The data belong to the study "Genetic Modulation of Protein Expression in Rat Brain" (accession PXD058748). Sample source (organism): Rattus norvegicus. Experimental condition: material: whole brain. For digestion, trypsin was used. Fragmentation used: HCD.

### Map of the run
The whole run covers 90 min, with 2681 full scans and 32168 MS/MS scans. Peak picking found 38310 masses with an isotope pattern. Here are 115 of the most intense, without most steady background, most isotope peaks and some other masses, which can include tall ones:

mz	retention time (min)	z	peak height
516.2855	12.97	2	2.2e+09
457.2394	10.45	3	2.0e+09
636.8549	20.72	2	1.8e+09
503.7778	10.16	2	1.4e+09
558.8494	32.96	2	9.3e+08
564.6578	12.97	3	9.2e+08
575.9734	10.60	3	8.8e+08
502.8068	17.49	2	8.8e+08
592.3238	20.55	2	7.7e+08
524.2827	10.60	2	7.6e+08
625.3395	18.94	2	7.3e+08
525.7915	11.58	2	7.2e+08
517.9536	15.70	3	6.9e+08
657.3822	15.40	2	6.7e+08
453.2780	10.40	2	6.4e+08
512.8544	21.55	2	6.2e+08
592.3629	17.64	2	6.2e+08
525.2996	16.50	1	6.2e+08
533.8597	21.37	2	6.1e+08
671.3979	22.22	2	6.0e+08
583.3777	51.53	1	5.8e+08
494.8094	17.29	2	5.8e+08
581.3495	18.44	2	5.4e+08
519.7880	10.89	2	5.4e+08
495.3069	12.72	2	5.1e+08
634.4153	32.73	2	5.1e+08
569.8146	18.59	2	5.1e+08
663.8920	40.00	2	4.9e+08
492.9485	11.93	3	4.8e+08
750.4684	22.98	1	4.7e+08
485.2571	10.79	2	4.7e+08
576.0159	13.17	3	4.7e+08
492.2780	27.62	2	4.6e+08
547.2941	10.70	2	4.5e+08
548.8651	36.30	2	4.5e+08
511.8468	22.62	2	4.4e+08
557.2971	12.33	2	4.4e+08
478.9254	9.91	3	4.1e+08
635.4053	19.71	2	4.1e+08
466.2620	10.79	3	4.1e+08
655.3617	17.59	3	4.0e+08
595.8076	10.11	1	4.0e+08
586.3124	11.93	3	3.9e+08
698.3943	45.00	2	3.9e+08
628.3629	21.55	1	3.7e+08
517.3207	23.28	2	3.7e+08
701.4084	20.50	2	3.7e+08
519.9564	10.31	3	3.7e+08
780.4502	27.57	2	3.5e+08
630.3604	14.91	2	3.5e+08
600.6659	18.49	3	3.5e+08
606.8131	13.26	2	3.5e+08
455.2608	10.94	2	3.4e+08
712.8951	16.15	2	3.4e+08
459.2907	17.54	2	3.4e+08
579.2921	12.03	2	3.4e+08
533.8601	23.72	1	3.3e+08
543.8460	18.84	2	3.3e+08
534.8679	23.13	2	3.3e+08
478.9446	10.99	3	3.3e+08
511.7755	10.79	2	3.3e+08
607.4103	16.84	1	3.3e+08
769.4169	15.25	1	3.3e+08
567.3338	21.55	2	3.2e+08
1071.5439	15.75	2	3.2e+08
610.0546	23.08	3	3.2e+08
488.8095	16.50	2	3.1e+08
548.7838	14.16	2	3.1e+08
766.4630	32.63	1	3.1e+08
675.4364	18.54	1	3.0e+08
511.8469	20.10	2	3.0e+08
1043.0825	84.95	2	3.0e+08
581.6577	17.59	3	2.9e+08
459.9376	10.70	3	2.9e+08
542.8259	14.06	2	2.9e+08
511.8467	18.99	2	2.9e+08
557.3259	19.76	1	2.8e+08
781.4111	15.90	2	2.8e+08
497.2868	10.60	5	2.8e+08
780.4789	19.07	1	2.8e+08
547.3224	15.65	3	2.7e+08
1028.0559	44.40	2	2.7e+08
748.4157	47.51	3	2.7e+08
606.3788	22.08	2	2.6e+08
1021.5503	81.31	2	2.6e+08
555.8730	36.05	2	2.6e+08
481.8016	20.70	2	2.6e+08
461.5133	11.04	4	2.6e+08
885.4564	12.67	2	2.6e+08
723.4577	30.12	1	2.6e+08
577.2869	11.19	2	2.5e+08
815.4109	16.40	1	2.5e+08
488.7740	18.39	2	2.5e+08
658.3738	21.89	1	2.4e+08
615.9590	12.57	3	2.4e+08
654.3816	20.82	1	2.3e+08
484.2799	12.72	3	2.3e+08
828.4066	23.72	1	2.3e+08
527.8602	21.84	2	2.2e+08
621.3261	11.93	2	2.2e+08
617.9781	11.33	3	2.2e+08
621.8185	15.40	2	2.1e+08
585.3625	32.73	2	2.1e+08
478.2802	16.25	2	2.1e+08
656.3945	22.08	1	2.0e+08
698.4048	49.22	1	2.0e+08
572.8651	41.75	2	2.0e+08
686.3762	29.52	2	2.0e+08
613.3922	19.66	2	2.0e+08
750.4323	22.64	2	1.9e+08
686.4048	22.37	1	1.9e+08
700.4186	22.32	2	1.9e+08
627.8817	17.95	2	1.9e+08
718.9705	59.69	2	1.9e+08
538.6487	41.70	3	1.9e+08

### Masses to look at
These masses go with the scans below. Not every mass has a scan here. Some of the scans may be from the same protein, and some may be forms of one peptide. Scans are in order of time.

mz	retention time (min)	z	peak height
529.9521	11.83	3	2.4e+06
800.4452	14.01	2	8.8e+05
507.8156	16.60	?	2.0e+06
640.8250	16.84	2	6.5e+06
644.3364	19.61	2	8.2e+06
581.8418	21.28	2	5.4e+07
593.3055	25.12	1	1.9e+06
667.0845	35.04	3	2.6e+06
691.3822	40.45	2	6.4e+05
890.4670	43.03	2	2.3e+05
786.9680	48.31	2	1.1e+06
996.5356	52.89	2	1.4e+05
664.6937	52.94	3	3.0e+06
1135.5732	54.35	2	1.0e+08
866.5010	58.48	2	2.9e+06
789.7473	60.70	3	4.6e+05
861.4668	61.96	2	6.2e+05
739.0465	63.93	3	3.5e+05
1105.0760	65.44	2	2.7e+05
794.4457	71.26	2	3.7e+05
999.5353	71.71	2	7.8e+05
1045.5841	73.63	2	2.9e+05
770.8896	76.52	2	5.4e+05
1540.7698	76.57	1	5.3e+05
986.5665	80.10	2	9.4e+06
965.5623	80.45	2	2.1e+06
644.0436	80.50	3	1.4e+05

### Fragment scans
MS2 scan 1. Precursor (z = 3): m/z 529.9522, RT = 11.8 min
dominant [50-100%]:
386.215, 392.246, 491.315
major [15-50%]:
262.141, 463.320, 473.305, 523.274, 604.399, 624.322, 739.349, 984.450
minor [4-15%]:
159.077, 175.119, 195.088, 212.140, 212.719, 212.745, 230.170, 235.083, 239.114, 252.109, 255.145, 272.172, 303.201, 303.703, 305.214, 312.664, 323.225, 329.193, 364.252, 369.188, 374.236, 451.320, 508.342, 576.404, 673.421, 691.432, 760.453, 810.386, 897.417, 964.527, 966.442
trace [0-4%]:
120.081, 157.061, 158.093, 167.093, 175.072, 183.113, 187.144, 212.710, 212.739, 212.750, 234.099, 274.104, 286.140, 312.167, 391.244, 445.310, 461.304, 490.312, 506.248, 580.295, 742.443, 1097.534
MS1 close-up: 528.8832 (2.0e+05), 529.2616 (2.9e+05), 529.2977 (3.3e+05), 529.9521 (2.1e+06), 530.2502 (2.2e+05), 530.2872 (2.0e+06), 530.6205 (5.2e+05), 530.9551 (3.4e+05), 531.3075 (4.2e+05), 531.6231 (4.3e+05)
Explained peaks:
m/z 175.119: y1 +R
m/z 272.172: y2 +P
m/z 329.193: y3 +G
m/z 386.215: y4 +G
m/z 523.274: y5 +H
m/z 262.141: y5^2+
m/z 624.322: y6 +T
m/z 312.664: y6^2+
m/z 739.349: y7 +D
m/z 810.386: y8 +A
m/z 897.417: y9 +S
m/z 984.450: y10 +S
m/z 1097.534: y11 +I
m/z 392.246: b1 +[+304.2071]-S
m/z 491.315: b2 +V
m/z 604.399: b3 +I
m/z 691.432: b4 +S
m/z 964.527: b7 +SAD
m/z 158.093: y1-NH3
m/z 255.145: y2-NH3
m/z 312.167: y3-NH3
m/z 369.188: y4-NH3
m/z 506.248: y5-NH3
m/z 966.442: y10-H2O
m/z 473.305: b2-H2O
m/z 673.421: b4-H2O
m/z 760.453: b5-H2O
m/z 364.252: a1
m/z 463.320: a2
m/z 576.404: a3
m/z 157.061: int(SS-H2O)
m/z 159.077: int(SA)
m/z 167.093: int(HG-CO)
m/z 175.072: int(SS)
m/z 195.088: int(HG)
m/z 239.114: int(TH)
m/z 252.109: int(HGG)
m/z 274.104: int(SAD)
m/z 305.214: cleaved tag
Best hit: [+304.2071]-SVISSADTHGGPR, probability 0.99

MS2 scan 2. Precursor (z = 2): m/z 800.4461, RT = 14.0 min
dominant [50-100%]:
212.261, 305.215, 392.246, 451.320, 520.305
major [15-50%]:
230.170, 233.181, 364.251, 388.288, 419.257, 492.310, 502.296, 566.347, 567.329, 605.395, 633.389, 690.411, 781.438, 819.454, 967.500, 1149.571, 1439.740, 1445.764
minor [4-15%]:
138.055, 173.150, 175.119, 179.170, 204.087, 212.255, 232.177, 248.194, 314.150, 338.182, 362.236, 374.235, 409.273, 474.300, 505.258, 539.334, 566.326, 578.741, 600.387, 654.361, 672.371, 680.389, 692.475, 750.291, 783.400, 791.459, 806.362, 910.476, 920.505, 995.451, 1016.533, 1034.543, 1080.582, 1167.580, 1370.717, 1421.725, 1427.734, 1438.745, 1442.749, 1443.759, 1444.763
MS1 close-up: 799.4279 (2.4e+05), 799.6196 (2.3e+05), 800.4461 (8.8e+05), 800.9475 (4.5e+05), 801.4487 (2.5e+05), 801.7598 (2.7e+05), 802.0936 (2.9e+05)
Explained peaks:
m/z 451.320: y1 +K[+304.2071]
m/z 566.347: y2 +D
m/z 680.389: y3 +N
m/z 781.438: y4 +T
m/z 910.476: y5 +E
m/z 967.500: y6 +G
m/z 1080.582: y7 +I
m/z 392.246: b1 +[+304.2071]-S
m/z 520.305: b2 +Q
m/z 633.389: b3 +I
m/z 690.411: b4 +G
m/z 819.454: b5 +E
m/z 920.505: b6 +T
m/z 1034.543: b7 +N
m/z 1149.571: b8 +D
m/z 502.296: b2-H2O
m/z 1016.533: b7-H2O
m/z 364.251: a1
m/z 492.310: a2
m/z 605.395: a3
m/z 791.459: a5
m/z 305.215: cleaved tag
Best hit: [+304.2071]-SQIGETNDK[+304.2071], probability 0.99

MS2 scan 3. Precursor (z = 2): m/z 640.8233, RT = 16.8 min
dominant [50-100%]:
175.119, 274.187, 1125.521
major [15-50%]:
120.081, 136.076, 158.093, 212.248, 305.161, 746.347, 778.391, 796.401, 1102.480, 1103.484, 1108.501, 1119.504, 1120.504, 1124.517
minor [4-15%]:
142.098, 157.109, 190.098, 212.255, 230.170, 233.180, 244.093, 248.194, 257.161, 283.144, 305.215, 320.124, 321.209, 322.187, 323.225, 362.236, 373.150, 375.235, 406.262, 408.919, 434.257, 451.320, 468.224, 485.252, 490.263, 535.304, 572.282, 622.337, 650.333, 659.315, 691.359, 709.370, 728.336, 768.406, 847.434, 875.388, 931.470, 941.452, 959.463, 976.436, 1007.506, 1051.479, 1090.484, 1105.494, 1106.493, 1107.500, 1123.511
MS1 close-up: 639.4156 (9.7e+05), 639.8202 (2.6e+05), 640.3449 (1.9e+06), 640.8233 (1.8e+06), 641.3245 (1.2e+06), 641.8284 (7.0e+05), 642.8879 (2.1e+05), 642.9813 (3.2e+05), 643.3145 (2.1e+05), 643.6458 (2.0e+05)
Explained peaks:
m/z 175.119: y1 +R
m/z 322.187: y2 +F
m/z 485.252: y3 +Y
m/z 572.282: y4 +S
m/z 659.315: y5 +S
m/z 746.347: y6 +S
m/z 875.388: y7 +E
m/z 406.262: b1 +[+304.2071]-T
m/z 535.304: b2 +E
m/z 622.337: b3 +S
m/z 709.370: b4 +S
m/z 796.401: b5 +S
m/z 959.463: b6 +Y
m/z 157.109: y1-H2O
m/z 158.093: y1-NH3
m/z 305.161: y2-NH3
m/z 468.224: y3-NH3
m/z 728.336: y6-H2O
m/z 691.359: b4-H2O
m/z 778.391: b5-H2O
m/z 941.452: b6-H2O
m/z 768.406: a5
m/z 931.470: a6
m/z 120.081: imm. F
m/z 136.076: imm. Y
m/z 305.215: cleaved tag
Best hit: [+304.2071]-TESSSYFR, probability 0.99

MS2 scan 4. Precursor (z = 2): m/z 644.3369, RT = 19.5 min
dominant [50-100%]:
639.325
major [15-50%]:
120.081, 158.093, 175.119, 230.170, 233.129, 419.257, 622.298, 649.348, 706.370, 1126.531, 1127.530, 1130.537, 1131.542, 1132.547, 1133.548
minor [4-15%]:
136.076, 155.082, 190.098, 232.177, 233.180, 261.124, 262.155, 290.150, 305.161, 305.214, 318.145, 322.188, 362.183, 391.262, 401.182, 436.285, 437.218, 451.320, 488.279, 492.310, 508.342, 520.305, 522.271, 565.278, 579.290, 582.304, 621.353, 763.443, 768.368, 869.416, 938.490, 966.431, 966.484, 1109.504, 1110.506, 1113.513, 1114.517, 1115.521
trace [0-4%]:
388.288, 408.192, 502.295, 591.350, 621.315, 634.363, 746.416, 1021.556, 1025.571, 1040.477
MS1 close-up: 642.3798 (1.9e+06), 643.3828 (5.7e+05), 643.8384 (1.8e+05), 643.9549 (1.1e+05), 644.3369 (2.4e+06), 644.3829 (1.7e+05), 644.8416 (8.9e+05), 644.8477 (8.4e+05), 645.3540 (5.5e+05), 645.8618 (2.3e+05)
Explained peaks:
m/z 175.119: y1 +R
m/z 322.188: y2 +F
m/z 582.304: y4 +PY
m/z 639.325: y5 +G
m/z 768.368: y6 +E
m/z 869.416: y7 +T
m/z 419.257: b1 +[+304.2071]-N
m/z 520.305: b2 +T
m/z 649.348: b3 +E
m/z 706.370: b4 +G
m/z 966.484: b6 +PY
m/z 158.093: y1-NH3
m/z 305.161: y2-NH3
m/z 565.278: y4-NH3
m/z 622.298: y5-NH3
m/z 502.295: b2-H2O
m/z 391.262: a1
m/z 492.310: a2
m/z 621.353: a3
m/z 938.490: a6
m/z 155.082: int(GP)
m/z 233.129: int(PY-CO)
m/z 261.124: int(PY)
m/z 318.145: int(GPY)
m/z 408.192: int(PYF)
m/z 120.081: imm. F
m/z 136.076: imm. Y
m/z 305.214: cleaved tag
Best hit: [+304.2071]-NTEGPYFR, probability 0.99

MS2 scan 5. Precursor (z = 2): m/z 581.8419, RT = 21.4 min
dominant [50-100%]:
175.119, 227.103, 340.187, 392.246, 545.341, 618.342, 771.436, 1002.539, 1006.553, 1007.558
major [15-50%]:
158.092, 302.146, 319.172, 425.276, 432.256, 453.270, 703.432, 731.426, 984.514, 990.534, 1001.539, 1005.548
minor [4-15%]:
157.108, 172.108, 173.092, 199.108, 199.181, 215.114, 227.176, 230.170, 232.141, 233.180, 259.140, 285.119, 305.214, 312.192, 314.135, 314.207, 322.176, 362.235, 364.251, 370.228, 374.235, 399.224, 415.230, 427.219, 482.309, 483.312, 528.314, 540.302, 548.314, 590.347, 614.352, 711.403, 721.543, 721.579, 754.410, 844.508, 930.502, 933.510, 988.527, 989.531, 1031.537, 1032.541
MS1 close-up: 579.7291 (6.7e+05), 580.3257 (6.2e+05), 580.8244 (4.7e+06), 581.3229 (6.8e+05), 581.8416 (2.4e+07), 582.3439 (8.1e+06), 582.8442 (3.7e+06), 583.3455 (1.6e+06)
Explained peaks:
m/z 175.119: y1 +R
m/z 232.141: y2 +G
m/z 319.172: y3 +S
m/z 432.256: y4 +I
m/z 545.341: y5 +I
m/z 771.436: y7 +PE
m/z 392.246: b1 +[+304.2071]-S
m/z 618.342: b3 +PE
m/z 731.426: b4 +I
m/z 844.508: b5 +I
m/z 157.108: y1-H2O
m/z 158.092: y1-NH3
m/z 215.114: y2-NH3
m/z 302.146: y3-NH3
m/z 415.230: y4-NH3
m/z 528.314: y5-NH3
m/z 754.410: y7-NH3
m/z 364.251: a1
m/z 590.347: a3
m/z 703.432: a4
m/z 199.108: int(PE-CO)
m/z 199.181: int(II-CO)
m/z 227.103: int(PE)
m/z 227.176: int(II)
m/z 314.207: int(IIS)
m/z 322.176: int(PEI-H2O)
m/z 340.187: int(PEI)
m/z 453.270: int(PEII)
m/z 540.302: int(PEIIS)
m/z 305.214: cleaved tag
Best hit: [+304.2071]-SPEIISGR, probability 0.99

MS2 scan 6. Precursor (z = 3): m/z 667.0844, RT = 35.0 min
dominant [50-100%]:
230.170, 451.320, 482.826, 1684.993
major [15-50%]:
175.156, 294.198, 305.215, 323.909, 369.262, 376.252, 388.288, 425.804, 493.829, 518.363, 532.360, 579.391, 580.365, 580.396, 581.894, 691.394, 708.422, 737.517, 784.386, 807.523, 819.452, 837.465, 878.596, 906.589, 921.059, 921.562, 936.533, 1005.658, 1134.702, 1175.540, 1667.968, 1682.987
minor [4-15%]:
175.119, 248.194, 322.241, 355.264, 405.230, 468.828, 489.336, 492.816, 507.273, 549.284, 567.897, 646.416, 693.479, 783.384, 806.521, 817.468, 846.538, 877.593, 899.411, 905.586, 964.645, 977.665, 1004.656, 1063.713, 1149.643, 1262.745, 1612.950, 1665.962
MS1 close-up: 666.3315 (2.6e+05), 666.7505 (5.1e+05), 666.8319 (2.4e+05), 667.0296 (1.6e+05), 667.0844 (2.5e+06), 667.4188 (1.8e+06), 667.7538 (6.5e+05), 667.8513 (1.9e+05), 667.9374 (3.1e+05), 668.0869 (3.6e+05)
Explained peaks:
m/z 451.320: y1 +K[+304.2071]
m/z 580.365: y2 +E
m/z 708.422: y3 +Q
m/z 837.465: y4 +E
m/z 936.533: y5 +V
m/z 1149.643: y7 +NV
m/z 737.517: b1 +[+304.2071]-K[+304.2071]
m/z 369.262: b1^2+
m/z 425.804: b2^2+ +L
m/z 964.645: b3 +N
m/z 482.826: b3^2+
m/z 1063.713: b4 +V
m/z 532.360: b4^2+
m/z 581.894: b5^2+ +V
m/z 646.416: b6^2+ +E
m/z 691.394: y3-NH3
m/z 819.452: y4-H2O
m/z 305.215: cleaved tag
Best hit: [+304.2071]-K[+304.2071]LNVVEQEK[+304.2071], probability 0.99

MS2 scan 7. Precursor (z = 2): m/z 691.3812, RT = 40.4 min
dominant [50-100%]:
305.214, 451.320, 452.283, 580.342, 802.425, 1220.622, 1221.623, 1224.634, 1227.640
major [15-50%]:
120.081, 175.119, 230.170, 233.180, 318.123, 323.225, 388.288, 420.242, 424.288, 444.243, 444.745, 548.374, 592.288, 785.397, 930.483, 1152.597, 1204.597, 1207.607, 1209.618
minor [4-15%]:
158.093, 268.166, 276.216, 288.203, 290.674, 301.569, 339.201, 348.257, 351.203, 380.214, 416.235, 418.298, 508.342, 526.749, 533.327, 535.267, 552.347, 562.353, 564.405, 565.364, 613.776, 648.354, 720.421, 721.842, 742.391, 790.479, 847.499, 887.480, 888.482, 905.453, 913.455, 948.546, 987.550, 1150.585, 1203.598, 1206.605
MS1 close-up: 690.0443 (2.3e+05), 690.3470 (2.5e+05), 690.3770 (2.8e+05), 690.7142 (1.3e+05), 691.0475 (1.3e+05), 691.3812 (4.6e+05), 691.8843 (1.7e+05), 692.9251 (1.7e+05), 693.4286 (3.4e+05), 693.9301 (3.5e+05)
Explained peaks:
m/z 175.119: y1 +R
m/z 535.267: y4 +TVC[+57.0215]
m/z 592.288: y5 +G
m/z 802.425: y7 +PL
m/z 930.483: y8 +Q
m/z 452.283: b1 +[+304.2071]-F
m/z 580.342: b2 +Q
m/z 790.479: b4 +PL
m/z 847.499: b5 +G
m/z 948.546: b6 +T
m/z 158.093: y1-NH3
m/z 318.123: y2-NH3
m/z 785.397: y7-NH3
m/z 913.455: y8-NH3
m/z 424.288: a1
m/z 552.347: a2
m/z 268.166: int(PLG)
m/z 339.201: int(QPL)
m/z 120.081: imm. F
m/z 305.214: cleaved tag
Best hit: [+304.2071]-FQPLGTVC[+57.0215]R, probability 0.99

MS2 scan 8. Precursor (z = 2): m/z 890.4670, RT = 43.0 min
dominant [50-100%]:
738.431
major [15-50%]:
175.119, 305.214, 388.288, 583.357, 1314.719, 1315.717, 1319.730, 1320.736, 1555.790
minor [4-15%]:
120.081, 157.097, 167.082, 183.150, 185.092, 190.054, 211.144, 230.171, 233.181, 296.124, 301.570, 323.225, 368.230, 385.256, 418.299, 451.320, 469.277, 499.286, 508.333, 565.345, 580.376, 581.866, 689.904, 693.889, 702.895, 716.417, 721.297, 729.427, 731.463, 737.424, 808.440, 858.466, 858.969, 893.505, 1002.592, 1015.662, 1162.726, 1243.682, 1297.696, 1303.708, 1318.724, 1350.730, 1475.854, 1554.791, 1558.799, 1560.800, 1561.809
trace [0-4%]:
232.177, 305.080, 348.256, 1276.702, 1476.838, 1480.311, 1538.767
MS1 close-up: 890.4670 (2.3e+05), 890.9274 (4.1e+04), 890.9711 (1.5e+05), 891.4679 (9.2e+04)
Explained peaks:
m/z 175.119: y1 +R
m/z 385.256: y3 +PL
m/z 583.357: y5 +PT
m/z 1015.662: y6 +K[+304.2071]
m/z 508.333: y6^2+
m/z 1162.726: y7 +F
m/z 581.866: y7^2+
m/z 689.904: y9^2+ +SE
m/z 1475.854: y10 +P
m/z 738.431: y10^2+
m/z 190.054: b1 +[+42.0106]-M[+15.9949]
m/z 305.080: b2 +D
m/z 368.230: y3-NH3
m/z 469.277: y4-NH3
m/z 565.345: y5-H2O
m/z 729.427: y10-H2O^2+
m/z 858.466: parent-CH4SO^2+
m/z 893.505: int(PSEFK[+304.2071])
m/z 120.081: imm. F
m/z 305.214: cleaved tag
m/z 858.969: parent-CH4SO^2+ isotope
Best hit: [+42.0106]-M[+15.9949]DPSEFK[+304.2071]PTPLR, probability 0.99

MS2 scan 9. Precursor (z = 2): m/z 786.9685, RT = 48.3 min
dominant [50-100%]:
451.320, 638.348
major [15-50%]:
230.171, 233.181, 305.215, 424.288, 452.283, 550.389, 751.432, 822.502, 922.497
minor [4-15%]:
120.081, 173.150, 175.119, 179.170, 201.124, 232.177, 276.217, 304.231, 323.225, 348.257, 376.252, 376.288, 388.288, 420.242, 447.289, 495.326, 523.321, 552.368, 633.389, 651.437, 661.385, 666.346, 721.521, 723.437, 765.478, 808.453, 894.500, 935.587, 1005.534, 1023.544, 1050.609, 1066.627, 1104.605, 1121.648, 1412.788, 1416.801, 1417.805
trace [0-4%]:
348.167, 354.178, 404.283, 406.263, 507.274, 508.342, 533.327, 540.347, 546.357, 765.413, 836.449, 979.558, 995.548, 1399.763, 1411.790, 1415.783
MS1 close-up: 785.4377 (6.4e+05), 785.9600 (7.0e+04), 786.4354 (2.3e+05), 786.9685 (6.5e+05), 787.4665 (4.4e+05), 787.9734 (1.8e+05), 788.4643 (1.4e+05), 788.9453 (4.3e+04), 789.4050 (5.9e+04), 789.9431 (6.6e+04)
Explained peaks:
m/z 451.320: y1 +K[+304.2071]
m/z 550.389: y2 +V
m/z 651.437: y3 +T
m/z 765.478: y4 +N
m/z 822.502: y5 +G
m/z 935.587: y6 +I
m/z 1050.609: y7 +D
m/z 1121.648: y8 +A
m/z 452.283: b1 +[+304.2071]-F
m/z 523.321: b2 +A
m/z 638.348: b3 +D
m/z 751.432: b4 +I
m/z 808.453: b5 +G
m/z 922.497: b6 +N
m/z 1023.544: b7 +T
m/z 1005.534: b7-H2O
m/z 1104.605: b8-H2O
m/z 424.288: a1
m/z 495.326: a2
m/z 723.437: a4
m/z 894.500: a6
m/z 995.548: a7
m/z 201.124: int(TV)
m/z 120.081: imm. F
m/z 305.215: cleaved tag
Best hit: [+304.2071]-FADIGNTVK[+304.2071], probability 0.99

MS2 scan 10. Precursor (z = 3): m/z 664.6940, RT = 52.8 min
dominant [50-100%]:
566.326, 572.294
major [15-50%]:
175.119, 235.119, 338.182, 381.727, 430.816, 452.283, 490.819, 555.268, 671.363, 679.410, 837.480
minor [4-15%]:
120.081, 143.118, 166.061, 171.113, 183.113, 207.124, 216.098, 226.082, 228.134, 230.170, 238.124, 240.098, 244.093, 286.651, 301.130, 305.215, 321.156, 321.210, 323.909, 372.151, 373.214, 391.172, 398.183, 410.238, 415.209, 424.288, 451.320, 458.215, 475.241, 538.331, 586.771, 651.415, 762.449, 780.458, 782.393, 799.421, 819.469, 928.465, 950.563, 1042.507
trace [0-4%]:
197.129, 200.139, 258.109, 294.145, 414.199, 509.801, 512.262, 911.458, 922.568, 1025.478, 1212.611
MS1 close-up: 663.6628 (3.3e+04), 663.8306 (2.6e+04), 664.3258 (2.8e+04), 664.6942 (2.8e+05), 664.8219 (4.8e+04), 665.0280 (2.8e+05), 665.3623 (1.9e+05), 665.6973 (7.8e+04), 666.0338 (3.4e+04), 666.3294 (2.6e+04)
Explained peaks:
m/z 175.119: y1 +R
m/z 338.182: y2 +Y
m/z 475.241: y3 +H
m/z 238.124: y3^2+
m/z 572.294: y4 +P
m/z 286.651: y4^2+
m/z 671.363: y5 +V
m/z 799.421: y6 +Q
m/z 928.465: y7 +E
m/z 1042.507: y8 +N
m/z 1212.611: y10 +GL
m/z 452.283: b1 +[+304.2071]-F
m/z 566.326: b2 +N
m/z 679.410: b3 +L
m/z 780.458: b4 +T
m/z 837.480: b5 +G
m/z 950.563: b6 +L
m/z 321.156: y2-NH3
m/z 458.215: y3-NH3
m/z 555.268: y4-NH3
m/z 782.393: y6-NH3
m/z 1025.478: y8-NH3
m/z 762.449: b4-H2O
m/z 819.469: b5-H2O
m/z 424.288: a1
m/z 538.331: a2
m/z 651.415: a3
m/z 922.568: a6
m/z 143.118: int(GL-CO)
m/z 171.113: int(GL)
m/z 197.129: int(VP)
m/z 200.139: int(NL-CO)
m/z 207.124: int(PH-CO)
m/z 216.098: int(NE-CO)
m/z 226.082: int(NE-H2O)
m/z 228.134: int(NL)
m/z 235.119: int(PH)
m/z 240.098: int(EQ-H2O)
m/z 244.093: int(NE)
m/z 258.109: int(EQ)
m/z 301.130: int(HY)
m/z 372.151: int(NEQ)
m/z 398.183: int(PHY)
m/z 414.199: int(GLNE)
m/z 120.081: imm. F
m/z 305.215: cleaved tag
Best hit: [+304.2071]-FNLTGLNEQVPHYR, probability 0.99

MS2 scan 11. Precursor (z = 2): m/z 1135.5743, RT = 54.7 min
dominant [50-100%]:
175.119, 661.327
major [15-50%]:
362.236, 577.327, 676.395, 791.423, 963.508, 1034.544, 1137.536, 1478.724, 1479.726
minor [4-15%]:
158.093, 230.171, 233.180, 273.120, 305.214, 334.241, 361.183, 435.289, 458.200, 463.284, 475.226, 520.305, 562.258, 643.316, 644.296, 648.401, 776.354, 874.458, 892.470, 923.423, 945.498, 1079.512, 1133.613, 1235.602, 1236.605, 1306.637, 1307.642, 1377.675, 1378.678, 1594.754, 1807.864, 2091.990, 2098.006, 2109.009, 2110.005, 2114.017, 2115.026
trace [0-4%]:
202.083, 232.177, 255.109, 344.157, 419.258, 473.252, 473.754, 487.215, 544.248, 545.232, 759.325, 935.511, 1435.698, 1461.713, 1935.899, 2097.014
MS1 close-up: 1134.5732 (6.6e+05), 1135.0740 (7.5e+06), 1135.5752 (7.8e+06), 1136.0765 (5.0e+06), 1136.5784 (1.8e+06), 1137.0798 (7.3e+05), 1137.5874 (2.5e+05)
Explained peaks:
m/z 175.119: y1 +R
m/z 361.183: y3 +AD
m/z 475.226: y4 +N
m/z 562.258: y5 +S
m/z 661.327: y6 +V
m/z 776.354: y7 +D
m/z 923.423: y8 +F
m/z 1079.512: y10 +GV
m/z 1235.602: y12 +VG
m/z 1306.637: y13 +A
m/z 1377.675: y14 +A
m/z 1478.724: y15 +T
m/z 362.236: b1 +[+304.2071]-G
m/z 463.284: b2 +T
m/z 520.305: b3 +G
m/z 577.327: b4 +G
m/z 676.395: b5 +V
m/z 791.423: b6 +D
m/z 892.470: b7 +T
m/z 963.508: b8 +A
m/z 1034.544: b9 +A
m/z 1133.613: b10 +V
m/z 158.093: y1-NH3
m/z 273.120: y2-NH3
m/z 344.157: y3-NH3
m/z 458.200: y4-NH3
m/z 544.248: y5-H2O
m/z 545.232: y5-NH3
m/z 643.316: y6-H2O
m/z 644.296: y6-NH3
m/z 759.325: y7-NH3
m/z 874.458: b7-H2O
m/z 945.498: b8-H2O
m/z 334.241: a1
m/z 435.289: a2
m/z 648.401: a5
m/z 935.511: a8
m/z 202.083: int(SN)
m/z 305.214: cleaved tag
m/z 1236.605: y12 isotope
m/z 1307.642: y13 isotope
m/z 1378.678: y14 isotope
m/z 1479.726: y15 isotope
Best hit: [+304.2071]-GTGGVDTAAVGGVFDVSNADR with an M+1 precursor, probability 0.90

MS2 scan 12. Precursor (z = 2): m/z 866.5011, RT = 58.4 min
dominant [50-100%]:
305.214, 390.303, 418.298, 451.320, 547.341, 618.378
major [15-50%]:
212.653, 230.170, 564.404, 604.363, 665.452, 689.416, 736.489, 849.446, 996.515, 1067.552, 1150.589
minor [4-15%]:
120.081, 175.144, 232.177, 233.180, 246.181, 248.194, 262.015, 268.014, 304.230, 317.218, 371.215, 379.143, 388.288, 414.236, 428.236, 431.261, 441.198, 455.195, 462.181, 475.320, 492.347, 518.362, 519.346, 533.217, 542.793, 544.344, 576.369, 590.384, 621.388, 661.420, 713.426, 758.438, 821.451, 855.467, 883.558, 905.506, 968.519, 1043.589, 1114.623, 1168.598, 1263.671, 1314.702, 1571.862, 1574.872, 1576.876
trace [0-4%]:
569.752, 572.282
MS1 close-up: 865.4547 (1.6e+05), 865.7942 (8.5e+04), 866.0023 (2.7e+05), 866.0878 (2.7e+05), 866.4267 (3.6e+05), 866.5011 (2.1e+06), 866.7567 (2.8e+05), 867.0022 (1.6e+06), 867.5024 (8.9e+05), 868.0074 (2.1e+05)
Explained peaks:
m/z 451.320: y1 +K[+304.2071]
m/z 564.404: y2 +I
m/z 665.452: y3 +T
m/z 736.489: y4 +A
m/z 883.558: y5 +F
m/z 1043.589: y6 +C[+57.0215]
m/z 1114.623: y7 +A
m/z 1314.702: y9 +EA
m/z 418.298: b1 +[+304.2071]-I
m/z 547.341: b2 +E
m/z 618.378: b3 +A
m/z 689.416: b4 +A
m/z 849.446: b5 +C[+57.0215]
m/z 996.515: b6 +F
m/z 1067.552: b7 +A
m/z 1168.598: b8 +T
m/z 1150.589: b8-H2O
m/z 1263.671: b9-H2O
m/z 390.303: a1
m/z 519.346: a2
m/z 590.384: a3
m/z 661.420: a4
m/z 821.451: a5
m/z 968.519: a6
m/z 379.143: int(AC[+57.0215]F)
m/z 120.081: imm. F
m/z 305.214: cleaved tag
Best hit: [+304.2071]-IEAAC[+57.0215]FATIK[+304.2071], probability 0.99

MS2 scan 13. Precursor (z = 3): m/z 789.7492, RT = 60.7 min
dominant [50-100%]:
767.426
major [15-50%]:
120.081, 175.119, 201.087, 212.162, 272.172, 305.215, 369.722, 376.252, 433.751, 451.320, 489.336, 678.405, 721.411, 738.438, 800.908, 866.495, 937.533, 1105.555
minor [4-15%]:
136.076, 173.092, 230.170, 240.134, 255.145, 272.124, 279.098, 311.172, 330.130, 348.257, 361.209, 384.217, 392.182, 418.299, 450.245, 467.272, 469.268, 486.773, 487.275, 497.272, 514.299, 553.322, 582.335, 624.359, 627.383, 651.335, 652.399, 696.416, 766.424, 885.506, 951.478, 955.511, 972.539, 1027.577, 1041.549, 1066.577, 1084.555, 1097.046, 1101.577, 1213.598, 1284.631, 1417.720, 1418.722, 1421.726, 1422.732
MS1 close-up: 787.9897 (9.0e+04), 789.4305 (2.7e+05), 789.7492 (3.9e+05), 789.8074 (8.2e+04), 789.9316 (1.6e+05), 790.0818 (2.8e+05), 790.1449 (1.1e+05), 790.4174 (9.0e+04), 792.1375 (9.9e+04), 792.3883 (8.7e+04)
Explained peaks:
m/z 175.119: y1 +R
m/z 272.172: y2 +P
m/z 738.438: y7
m/z 369.722: y7^2+
m/z 885.506: y8 +F
m/z 972.539: y9 +S
m/z 486.773: y9^2+
m/z 1101.577: y10 +E
m/z 651.335: y12^2+ +AE
m/z 800.908: y15^2+ +VAE
m/z 376.252: b1 +[+304.2071]-A
m/z 489.336: b2 +L
m/z 652.399: b3 +Y
m/z 767.426: b4 +D
m/z 866.495: b5 +V
m/z 937.533: b6 +A
m/z 1066.577: b7 +E
m/z 255.145: y2-NH3
m/z 553.322: y5-NH3
m/z 624.359: y6-NH3
m/z 721.411: y7-NH3
m/z 361.209: y7-NH3^2+
m/z 955.511: y9-NH3
m/z 1084.555: y10-NH3
m/z 1213.598: y11-NH3
m/z 1284.631: y12-NH3
m/z 348.257: a1
m/z 173.092: int(AE-CO)
m/z 201.087: int(AE)
m/z 240.134: int(PAA)
m/z 272.124: int(AEA)
m/z 279.098: int(YD)
m/z 311.172: int(PAAA)
m/z 330.130: int(EAE)
m/z 392.182: int(LYD)
m/z 467.272: int(PAAAR)
m/z 120.081: imm. F
m/z 136.076: imm. Y
m/z 305.215: cleaved tag
m/z 487.275: y9^2+ isotope
Best hit: [+304.2071]-ALYDVAEAEESFPAAARPR, probability 0.99

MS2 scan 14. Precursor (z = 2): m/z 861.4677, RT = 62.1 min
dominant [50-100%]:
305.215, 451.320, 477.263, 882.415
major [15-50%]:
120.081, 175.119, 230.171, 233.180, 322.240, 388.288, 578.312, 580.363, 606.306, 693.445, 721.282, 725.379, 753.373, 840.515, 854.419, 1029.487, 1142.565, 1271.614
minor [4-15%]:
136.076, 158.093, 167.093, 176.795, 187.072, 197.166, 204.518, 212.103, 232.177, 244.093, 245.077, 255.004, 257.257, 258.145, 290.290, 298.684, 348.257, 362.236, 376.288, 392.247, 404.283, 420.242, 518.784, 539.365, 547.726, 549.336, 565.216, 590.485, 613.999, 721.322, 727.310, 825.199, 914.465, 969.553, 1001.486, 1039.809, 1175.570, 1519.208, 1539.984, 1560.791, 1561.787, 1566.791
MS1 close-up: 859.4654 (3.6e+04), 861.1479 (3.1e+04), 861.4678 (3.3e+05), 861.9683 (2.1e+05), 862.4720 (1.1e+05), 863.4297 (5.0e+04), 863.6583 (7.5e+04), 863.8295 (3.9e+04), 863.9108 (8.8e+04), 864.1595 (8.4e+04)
Explained peaks:
m/z 451.320: y1 +K[+304.2071]
m/z 580.363: y2 +E
m/z 693.445: y3 +L
m/z 840.515: y4 +F
m/z 969.553: y5 +E
m/z 362.236: b1 +[+304.2071]-G
m/z 477.263: b2 +D
m/z 606.306: b3 +E
m/z 753.373: b4 +F
m/z 882.415: b5 +E
m/z 1029.487: b6 +F
m/z 1142.565: b7 +L
m/z 1271.614: b8 +E
m/z 578.312: a3
m/z 725.379: a4
m/z 854.419: a5
m/z 1001.486: a6
m/z 245.077: int(DE)
m/z 120.081: imm. F
m/z 305.215: cleaved tag
Best hit: [+304.2071]-GDEFEFLEK[+304.2071], probability 0.99

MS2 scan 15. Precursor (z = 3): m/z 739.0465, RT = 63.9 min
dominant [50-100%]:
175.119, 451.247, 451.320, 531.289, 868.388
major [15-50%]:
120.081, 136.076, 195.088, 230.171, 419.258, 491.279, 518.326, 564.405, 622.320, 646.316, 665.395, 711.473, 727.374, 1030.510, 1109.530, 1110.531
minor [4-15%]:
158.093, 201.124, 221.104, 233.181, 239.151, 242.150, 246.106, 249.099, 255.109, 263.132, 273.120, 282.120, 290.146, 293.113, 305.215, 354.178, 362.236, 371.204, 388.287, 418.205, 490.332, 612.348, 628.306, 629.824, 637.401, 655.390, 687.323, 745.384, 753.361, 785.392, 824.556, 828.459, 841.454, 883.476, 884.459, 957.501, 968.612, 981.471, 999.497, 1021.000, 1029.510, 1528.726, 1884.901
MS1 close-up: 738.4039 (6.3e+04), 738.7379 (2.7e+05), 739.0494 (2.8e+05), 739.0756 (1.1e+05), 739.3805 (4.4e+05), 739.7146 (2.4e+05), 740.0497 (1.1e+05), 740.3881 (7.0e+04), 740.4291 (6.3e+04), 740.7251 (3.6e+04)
Explained peaks:
m/z 175.119: y1 +R
m/z 290.146: y2 +D
m/z 418.205: y3 +Q
m/z 531.289: y4 +I
m/z 646.316: y5 +D
m/z 451.247: y7^2+ +VR
m/z 629.824: y10^2+ +LED
m/z 419.258: b1 +[+304.2071]-N
m/z 518.326: b2 +V
m/z 665.395: b3 +F
m/z 828.459: b4 +Y
m/z 957.501: b5 +E
m/z 158.093: y1-NH3
m/z 273.120: y2-NH3
m/z 628.306: y5-H2O
m/z 785.392: y6-NH3
m/z 883.476: y7-H2O
m/z 884.459: y7-NH3
m/z 490.332: a2
m/z 637.401: a3
m/z 242.150: int(IQ)
m/z 293.113: int(YE)
m/z 371.204: int(DVR)
m/z 120.081: imm. F
m/z 136.076: imm. Y
m/z 305.215: cleaved tag
Best hit: [+304.2071]-NVFYELEDVRDIQDR, probability 0.99
Likely also present: [+304.2071]-GEMMDLQHGSLFLK[+304.2071] (3+, m/z 738.74): y1 451.320, b2 491.279, y2 564.405, b3 622.320, y3 711.473, b4 753.361, y4 824.556, b5 868.388, y6 968.612, b6 981.471, b7 1109.530

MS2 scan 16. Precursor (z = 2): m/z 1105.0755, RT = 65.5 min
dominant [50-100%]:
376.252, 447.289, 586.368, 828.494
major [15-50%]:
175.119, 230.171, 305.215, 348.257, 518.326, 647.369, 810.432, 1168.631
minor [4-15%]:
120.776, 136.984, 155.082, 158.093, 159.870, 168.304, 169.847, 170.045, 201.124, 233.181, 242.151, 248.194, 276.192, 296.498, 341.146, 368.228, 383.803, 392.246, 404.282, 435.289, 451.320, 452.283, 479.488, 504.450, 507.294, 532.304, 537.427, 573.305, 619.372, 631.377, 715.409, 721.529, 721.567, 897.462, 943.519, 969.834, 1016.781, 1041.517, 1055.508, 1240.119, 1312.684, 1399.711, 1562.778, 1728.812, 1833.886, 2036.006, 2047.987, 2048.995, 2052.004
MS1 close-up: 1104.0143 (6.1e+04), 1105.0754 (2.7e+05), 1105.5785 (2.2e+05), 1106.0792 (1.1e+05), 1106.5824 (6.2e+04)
Explained peaks:
m/z 175.119: y1 +R
m/z 586.368: y5
m/z 715.409: y6 +E
m/z 828.494: y7 +L
m/z 943.519: y8 +D
m/z 1168.631: y11 +PGA
m/z 1312.684: y13 +GS
m/z 1399.711: y14 +S
m/z 1562.778: y15 +Y
m/z 1833.886: y18 +AAE
m/z 376.252: b1 +[+304.2071]-A
m/z 447.289: b2 +A
m/z 518.326: b3 +A
m/z 647.369: b4 +E
m/z 810.432: b5 +Y
m/z 897.462: b6 +S
m/z 1041.517: b8 +GS
m/z 158.093: y1-NH3
m/z 348.257: a1
m/z 619.372: a4
m/z 155.082: int(PG)
m/z 242.151: int(LQ)
m/z 341.146: int(PGAD)
m/z 305.215: cleaved tag
Best hit: [+304.2071]-AAAEYSGSPGADLEGLLQR, probability 0.99

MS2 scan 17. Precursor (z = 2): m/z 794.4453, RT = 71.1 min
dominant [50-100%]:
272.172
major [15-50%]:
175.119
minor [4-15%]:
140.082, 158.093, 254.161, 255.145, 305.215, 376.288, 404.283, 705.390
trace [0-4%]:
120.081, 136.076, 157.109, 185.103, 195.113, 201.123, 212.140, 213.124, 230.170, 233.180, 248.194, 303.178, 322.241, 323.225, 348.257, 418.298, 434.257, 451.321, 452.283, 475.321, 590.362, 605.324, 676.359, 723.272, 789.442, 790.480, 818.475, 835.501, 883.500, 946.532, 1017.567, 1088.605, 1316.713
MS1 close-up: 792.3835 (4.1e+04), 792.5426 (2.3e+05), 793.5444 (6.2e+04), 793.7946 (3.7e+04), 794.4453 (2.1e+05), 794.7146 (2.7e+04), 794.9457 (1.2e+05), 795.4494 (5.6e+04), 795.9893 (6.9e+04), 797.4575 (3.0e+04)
Explained peaks:
m/z 175.119: y1 +R
m/z 272.172: y2 +P
m/z 883.500: y8
m/z 404.283: b1 +[+304.2071]-V
m/z 590.362: b2 +W
m/z 705.390: b3 +D
m/z 818.475: b4 +L
m/z 946.532: b5 +Q
m/z 1017.567: b6 +A
m/z 1088.605: b7 +A
m/z 1316.713: b9 +LD
m/z 157.109: y1-H2O
m/z 158.093: y1-NH3
m/z 254.161: y2-H2O
m/z 255.145: y2-NH3
m/z 376.288: a1
m/z 790.480: a4
m/z 305.215: cleaved tag
Best hit: [+304.2071]-VWDLQAALDPR, probability 0.99

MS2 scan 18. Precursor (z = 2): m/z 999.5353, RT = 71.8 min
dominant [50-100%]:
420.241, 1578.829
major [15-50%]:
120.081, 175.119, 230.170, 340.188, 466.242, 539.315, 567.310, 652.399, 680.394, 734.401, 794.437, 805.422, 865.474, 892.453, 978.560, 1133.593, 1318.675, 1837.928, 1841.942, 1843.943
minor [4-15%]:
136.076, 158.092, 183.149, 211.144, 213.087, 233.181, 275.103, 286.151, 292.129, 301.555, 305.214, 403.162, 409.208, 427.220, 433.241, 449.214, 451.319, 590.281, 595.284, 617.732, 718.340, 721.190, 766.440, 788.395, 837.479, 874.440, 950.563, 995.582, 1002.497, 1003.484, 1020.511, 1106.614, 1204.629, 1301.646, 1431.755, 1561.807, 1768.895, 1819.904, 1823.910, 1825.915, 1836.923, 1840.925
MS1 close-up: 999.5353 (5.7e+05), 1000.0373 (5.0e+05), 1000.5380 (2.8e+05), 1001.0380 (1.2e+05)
Explained peaks:
m/z 175.119: y1 +R
m/z 466.242: y3 +YQ
m/z 595.284: y4 +E
m/z 805.422: y6 +PI
m/z 892.453: y7 +S
m/z 1020.511: y8 +Q
m/z 1133.593: y9 +L
m/z 1204.629: y10 +A
m/z 1318.675: y11 +N
m/z 1431.755: y12 +L
m/z 1578.829: y13 +F
m/z 420.241: b1 +[+304.2071]-D
m/z 567.310: b2 +F
m/z 680.394: b3 +L
m/z 794.437: b4 +N
m/z 865.474: b5 +A
m/z 978.560: b6 +L
m/z 1106.614: b7 +Q
m/z 158.092: y1-NH3
m/z 286.151: y2-NH3
m/z 449.214: y3-NH3
m/z 788.395: y6-NH3
m/z 874.440: y7-H2O
m/z 1002.497: y8-H2O
m/z 1003.484: y8-NH3
m/z 1301.646: y11-NH3
m/z 1561.807: y13-NH3
m/z 539.315: a2
m/z 652.399: a3
m/z 766.440: a4
m/z 837.479: a5
m/z 950.563: a6
m/z 183.149: int(PI-CO)
m/z 211.144: int(PI)
m/z 292.129: int(YQ)
m/z 340.188: int(PIE)
m/z 427.220: int(SPIE)
m/z 120.081: imm. F
m/z 136.076: imm. Y
m/z 305.214: cleaved tag
Best hit: [+304.2071]-DFLNALQSPIEYQR, probability 0.99

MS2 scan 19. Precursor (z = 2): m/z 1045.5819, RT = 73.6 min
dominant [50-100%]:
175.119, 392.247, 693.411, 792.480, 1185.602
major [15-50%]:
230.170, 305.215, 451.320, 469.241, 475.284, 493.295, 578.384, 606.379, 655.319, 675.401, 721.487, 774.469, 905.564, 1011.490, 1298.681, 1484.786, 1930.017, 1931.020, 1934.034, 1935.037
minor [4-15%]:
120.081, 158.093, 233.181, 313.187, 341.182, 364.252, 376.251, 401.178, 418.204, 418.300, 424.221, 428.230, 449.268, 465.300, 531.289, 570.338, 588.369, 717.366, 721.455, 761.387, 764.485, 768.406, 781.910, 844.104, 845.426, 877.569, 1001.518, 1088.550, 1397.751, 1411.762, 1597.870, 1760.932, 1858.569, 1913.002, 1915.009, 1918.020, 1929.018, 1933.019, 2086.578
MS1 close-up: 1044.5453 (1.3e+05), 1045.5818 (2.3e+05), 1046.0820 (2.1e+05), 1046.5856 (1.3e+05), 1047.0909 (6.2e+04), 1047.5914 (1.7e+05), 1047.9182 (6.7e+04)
Explained peaks:
m/z 175.119: y1 +R
m/z 418.204: y3 +QD
m/z 531.289: y4 +I
m/z 717.366: y5 +W
m/z 845.426: y6 +Q
m/z 1001.518: y8 +GV
m/z 1088.550: y9 +S
m/z 1185.602: y10 +P
m/z 1298.681: y11 +I
m/z 1397.751: y12 +V
m/z 1484.786: y13 +S
m/z 1597.870: y14 +L
m/z 392.247: b1 +[+304.2071]-S
m/z 493.295: b2 +T
m/z 606.379: b3 +L
m/z 693.411: b4 +S
m/z 792.480: b5 +V
m/z 905.564: b6 +I
m/z 158.093: y1-NH3
m/z 401.178: y3-NH3
m/z 475.284: b2-H2O
m/z 588.369: b3-H2O
m/z 675.401: b4-H2O
m/z 774.469: b5-H2O
m/z 364.252: a1
m/z 465.300: a2
m/z 578.384: a3
m/z 764.485: a5
m/z 877.569: a6
m/z 341.182: int(PSGV)
m/z 428.230: int(QWI)
m/z 469.241: int(PSGVQ)
m/z 655.319: int(PSGVQW)
m/z 305.215: cleaved tag
Best hit: [+304.2071]-STLSVIPSGVQWIQDR, probability 0.99

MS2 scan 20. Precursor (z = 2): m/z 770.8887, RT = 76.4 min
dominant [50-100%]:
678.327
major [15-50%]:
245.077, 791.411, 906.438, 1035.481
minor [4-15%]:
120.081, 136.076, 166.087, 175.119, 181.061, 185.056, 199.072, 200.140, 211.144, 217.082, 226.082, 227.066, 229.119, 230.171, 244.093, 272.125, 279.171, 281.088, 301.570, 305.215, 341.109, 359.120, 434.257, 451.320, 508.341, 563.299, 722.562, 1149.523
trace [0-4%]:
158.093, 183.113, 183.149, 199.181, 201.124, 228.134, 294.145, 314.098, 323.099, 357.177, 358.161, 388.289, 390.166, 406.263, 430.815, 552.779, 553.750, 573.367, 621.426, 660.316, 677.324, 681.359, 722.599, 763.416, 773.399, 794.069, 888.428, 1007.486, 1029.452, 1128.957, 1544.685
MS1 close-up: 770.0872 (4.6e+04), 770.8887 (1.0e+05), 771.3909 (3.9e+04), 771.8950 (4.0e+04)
Explained peaks:
m/z 166.087: y1 +F
m/z 279.171: y2 +L
m/z 434.257: b1 +[+304.2071]-E
m/z 563.299: b2 +E
m/z 678.327: b3 +D
m/z 791.411: b4 +I
m/z 906.438: b5 +D
m/z 1035.481: b6 +E
m/z 1149.523: b7 +N
m/z 660.316: b3-H2O
m/z 773.399: b4-H2O
m/z 888.428: b5-H2O
m/z 406.263: a1
m/z 763.416: a4
m/z 1007.486: a6
m/z 200.140: int(NL-CO)
m/z 201.124: int(DI-CO)
m/z 217.082: int(ED-CO)
m/z 226.082: int(EN-H2O)
m/z 227.066: int(ED-H2O)
m/z 228.134: int(NL)
m/z 229.119: int(DI)
m/z 244.093: int(EN)
m/z 245.077: int(ED)
m/z 341.109: int(DEN-H2O)
m/z 357.177: int(ENL)
m/z 358.161: int(EDI)
m/z 359.120: int(DEN)
m/z 120.081: imm. F
m/z 305.215: cleaved tag
Best hit: [+304.2071]-EEDIDENLLF, probability 0.99

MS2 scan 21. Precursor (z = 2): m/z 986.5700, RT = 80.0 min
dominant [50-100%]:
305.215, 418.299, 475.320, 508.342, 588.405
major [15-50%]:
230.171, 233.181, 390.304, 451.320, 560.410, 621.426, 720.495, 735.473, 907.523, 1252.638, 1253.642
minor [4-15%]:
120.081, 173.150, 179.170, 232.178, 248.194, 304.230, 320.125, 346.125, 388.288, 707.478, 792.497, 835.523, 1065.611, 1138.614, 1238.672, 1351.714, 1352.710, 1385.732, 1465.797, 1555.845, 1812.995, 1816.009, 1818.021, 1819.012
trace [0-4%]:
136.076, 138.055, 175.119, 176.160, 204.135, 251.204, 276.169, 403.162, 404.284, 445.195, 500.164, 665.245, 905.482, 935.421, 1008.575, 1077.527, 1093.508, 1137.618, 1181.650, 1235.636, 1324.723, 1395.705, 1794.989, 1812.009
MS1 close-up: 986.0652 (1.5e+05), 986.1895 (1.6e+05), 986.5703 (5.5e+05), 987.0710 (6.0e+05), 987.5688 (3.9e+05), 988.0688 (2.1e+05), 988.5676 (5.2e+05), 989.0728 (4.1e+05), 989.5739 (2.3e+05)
Explained peaks:
m/z 451.320: y1 +K[+304.2071]
m/z 508.342: y2 +G
m/z 621.426: y3 +L
m/z 720.495: y4 +V
m/z 835.523: y5 +D
m/z 1065.611: y7 +TE
m/z 418.299: b1 +[+304.2071]-L
m/z 475.320: b2 +G
m/z 588.405: b3 +I
m/z 735.473: b4 +F
m/z 792.497: b5 +G
m/z 907.523: b6 +D
m/z 1008.575: b7 +T
m/z 1137.618: b8 +E
m/z 1252.638: b9 +D
m/z 1351.714: b10 +V
m/z 390.304: a1
m/z 560.410: a3
m/z 707.478: a4
m/z 320.125: int(FGD)
m/z 346.125: int(DTE)
m/z 445.195: int(TEDV)
m/z 120.081: imm. F
m/z 305.215: cleaved tag
Best hit: [+304.2071]-LGIFGDTEDVLGK[+304.2071], probability 0.99

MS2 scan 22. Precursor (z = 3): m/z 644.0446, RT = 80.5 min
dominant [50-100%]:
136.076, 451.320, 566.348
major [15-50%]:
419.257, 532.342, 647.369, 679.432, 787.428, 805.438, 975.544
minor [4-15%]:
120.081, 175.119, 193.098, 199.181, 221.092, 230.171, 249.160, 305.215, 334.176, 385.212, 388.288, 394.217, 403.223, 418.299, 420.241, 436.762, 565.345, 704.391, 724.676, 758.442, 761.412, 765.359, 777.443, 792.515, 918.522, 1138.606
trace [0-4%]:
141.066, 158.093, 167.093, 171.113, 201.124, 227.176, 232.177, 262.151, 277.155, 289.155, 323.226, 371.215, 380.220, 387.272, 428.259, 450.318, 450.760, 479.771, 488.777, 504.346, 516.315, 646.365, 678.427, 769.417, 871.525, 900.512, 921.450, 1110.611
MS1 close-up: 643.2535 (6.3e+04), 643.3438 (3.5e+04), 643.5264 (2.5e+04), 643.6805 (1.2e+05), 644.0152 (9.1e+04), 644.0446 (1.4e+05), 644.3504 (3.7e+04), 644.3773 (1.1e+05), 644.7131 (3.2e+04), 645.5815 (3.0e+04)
Explained peaks:
m/z 451.320: y1 +K[+304.2071]
m/z 566.348: y2 +D
m/z 679.432: y3 +L
m/z 792.515: y4 +L
m/z 419.257: b1 +[+304.2071]-N
m/z 532.342: b2 +L
m/z 647.369: b3 +D
m/z 704.391: b4 +G
m/z 805.438: b5 +T
m/z 918.522: b6 +L
m/z 975.544: b7 +G
m/z 1138.606: b8 +Y
m/z 787.428: b5-H2O
m/z 900.512: b6-H2O
m/z 504.346: a2
m/z 777.443: a5
m/z 1110.611: a8
m/z 171.113: int(LG)
m/z 193.098: int(GY-CO)
m/z 199.181: int(LL-CO)
m/z 221.092: int(GY)
m/z 227.176: int(LL)
m/z 249.160: int(YL-CO)
m/z 277.155: int(YL)
m/z 334.176: int(LGY)
m/z 136.076: imm. Y
m/z 305.215: cleaved tag
Best hit: [+304.2071]-NLDGTLGYLLDK[+304.2071], probability 0.99
Likely also present: [+304.2071]-DEESVGHLLEEVLR (3+, m/z 643.68): y1 175.119, y3 387.272, y4 516.315, y6 758.442, b4 765.359, y7 871.525, b6 921.450

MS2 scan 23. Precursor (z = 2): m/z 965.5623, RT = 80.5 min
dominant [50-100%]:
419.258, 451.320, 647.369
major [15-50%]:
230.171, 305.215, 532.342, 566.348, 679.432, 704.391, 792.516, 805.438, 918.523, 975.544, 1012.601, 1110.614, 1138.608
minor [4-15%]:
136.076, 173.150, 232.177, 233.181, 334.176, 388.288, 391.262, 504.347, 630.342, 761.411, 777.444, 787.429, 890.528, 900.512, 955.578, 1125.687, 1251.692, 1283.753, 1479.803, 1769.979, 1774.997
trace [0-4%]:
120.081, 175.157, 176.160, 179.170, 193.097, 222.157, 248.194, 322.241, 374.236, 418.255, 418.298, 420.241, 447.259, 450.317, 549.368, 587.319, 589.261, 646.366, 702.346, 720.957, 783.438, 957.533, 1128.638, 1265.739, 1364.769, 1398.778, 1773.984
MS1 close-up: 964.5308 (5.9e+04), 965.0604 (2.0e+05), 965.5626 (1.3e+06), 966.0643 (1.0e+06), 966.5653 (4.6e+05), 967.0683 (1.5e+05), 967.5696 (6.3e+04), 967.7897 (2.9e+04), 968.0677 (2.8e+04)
The same neutral mass as scan 22, in a different charge state and at about the same time. Shared peaks include that scan's b5, b6, b7, b8, y1, y2, y3 and y4.
Explained peaks:
m/z 451.320: y1 +K[+304.2071]
m/z 566.348: y2 +D
m/z 679.432: y3 +L
m/z 792.516: y4 +L
m/z 955.578: y5 +Y
m/z 1012.601: y6 +G
m/z 1125.687: y7 +L
m/z 1283.753: y9 +GT
m/z 1398.778: y10 +D
m/z 419.258: b1 +[+304.2071]-N
m/z 532.342: b2 +L
m/z 647.369: b3 +D
m/z 704.391: b4 +G
m/z 805.438: b5 +T
m/z 918.523: b6 +L
m/z 975.544: b7 +G
m/z 1138.608: b8 +Y
m/z 1251.692: b9 +L
m/z 1364.769: b10 +L
m/z 1479.803: b11 +D
m/z 1265.739: y9-H2O
m/z 630.342: b3-NH3
m/z 787.429: b5-H2O
m/z 900.512: b6-H2O
m/z 957.533: b7-H2O
m/z 391.262: a1
m/z 504.347: a2
m/z 777.444: a5
m/z 890.528: a6
m/z 1110.614: a8
m/z 334.176: int(LGY)
m/z 447.259: int(LGYL)
m/z 136.076: imm. Y
m/z 305.215: cleaved tag
Best hit: [+304.2071]-NLDGTLGYLLDK[+304.2071], probability 0.99

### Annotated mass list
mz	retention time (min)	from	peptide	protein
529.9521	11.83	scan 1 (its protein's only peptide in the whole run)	[+304.2071]-SVISSADTHGGPR	Zfp638 (rests on one peptide)
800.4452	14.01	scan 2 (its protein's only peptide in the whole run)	[+304.2071]-SQIGETNDK[+304.2071]	Usp53 (rests on one peptide)
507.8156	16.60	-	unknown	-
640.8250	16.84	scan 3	[+304.2071]-TESSSYFR	Cacna1b
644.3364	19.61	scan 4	[+304.2071]-NTEGPYFR	Adam22
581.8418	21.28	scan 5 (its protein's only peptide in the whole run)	[+304.2071]-SPEIISGR	Mpc1 (rests on one peptide)
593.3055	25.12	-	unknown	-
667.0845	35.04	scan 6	[+304.2071]-K[+304.2071]LNVVEQEK[+304.2071]	Eno1
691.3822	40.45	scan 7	[+304.2071]-FQPLGTVC[+57.0215]R	Adam22
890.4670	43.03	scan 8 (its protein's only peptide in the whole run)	[+42.0106]-M[+15.9949]DPSEFK[+304.2071]PTPLR	Swi5 (rests on one peptide)
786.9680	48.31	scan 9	[+304.2071]-FADIGNTVK[+304.2071]	Umps
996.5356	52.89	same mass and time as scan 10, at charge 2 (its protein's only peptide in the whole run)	[+304.2071]-FNLTGLNEQVPHYR	Csnk2b (rests on one peptide)
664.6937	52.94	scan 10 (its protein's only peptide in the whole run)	[+304.2071]-FNLTGLNEQVPHYR	Csnk2b (rests on one peptide)
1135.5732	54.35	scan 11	[+304.2071]-GTGGVDTAAVGGVFDVSNADR with an M+1 precursor	Ckb
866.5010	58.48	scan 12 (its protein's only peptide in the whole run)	[+304.2071]-IEAAC[+57.0215]FATIK[+304.2071]	Idh3a (rests on one peptide)
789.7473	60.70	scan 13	[+304.2071]-ALYDVAEAEESFPAAARPR	Grm5
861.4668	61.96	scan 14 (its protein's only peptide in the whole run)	[+304.2071]-GDEFEFLEK[+304.2071]	Trim25 (rests on one peptide)
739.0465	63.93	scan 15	[+304.2071]-NVFYELEDVRDIQDR	Srcin1
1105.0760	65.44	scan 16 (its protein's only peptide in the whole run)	[+304.2071]-AAAEYSGSPGADLEGLLQR	Ogfod2 (rests on one peptide)
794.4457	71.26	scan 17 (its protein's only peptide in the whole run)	[+304.2071]-VWDLQAALDPR	Fbxw11 (rests on one peptide)
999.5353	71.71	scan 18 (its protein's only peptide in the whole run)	[+304.2071]-DFLNALQSPIEYQR	Kalrn (or a close relative) (rests on one peptide)
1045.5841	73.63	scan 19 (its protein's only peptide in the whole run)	[+304.2071]-STLSVIPSGVQWIQDR	Sqor (rests on one peptide)
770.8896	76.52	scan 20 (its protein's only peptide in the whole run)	[+304.2071]-EEDIDENLLF	Sparcl1 (rests on one peptide)
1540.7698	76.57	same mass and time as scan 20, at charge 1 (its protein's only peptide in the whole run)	[+304.2071]-EEDIDENLLF	Sparcl1 (rests on one peptide)
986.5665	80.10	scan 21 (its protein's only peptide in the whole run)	[+304.2071]-LGIFGDTEDVLGK[+304.2071]	Atp2a3 (rests on one peptide)
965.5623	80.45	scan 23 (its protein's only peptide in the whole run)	[+304.2071]-NLDGTLGYLLDK[+304.2071]	Zer1 (rests on one peptide)
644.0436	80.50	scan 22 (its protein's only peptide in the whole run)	[+304.2071]-NLDGTLGYLLDK[+304.2071]	Zer1 (rests on one peptide)

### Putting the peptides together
- Scans 4 and 7: 2 peptides of ADAM metallopeptidase domain 22 (Adam22, M0R5P8). These scans cover residues 493-501 and 907-914 of its 961 residues.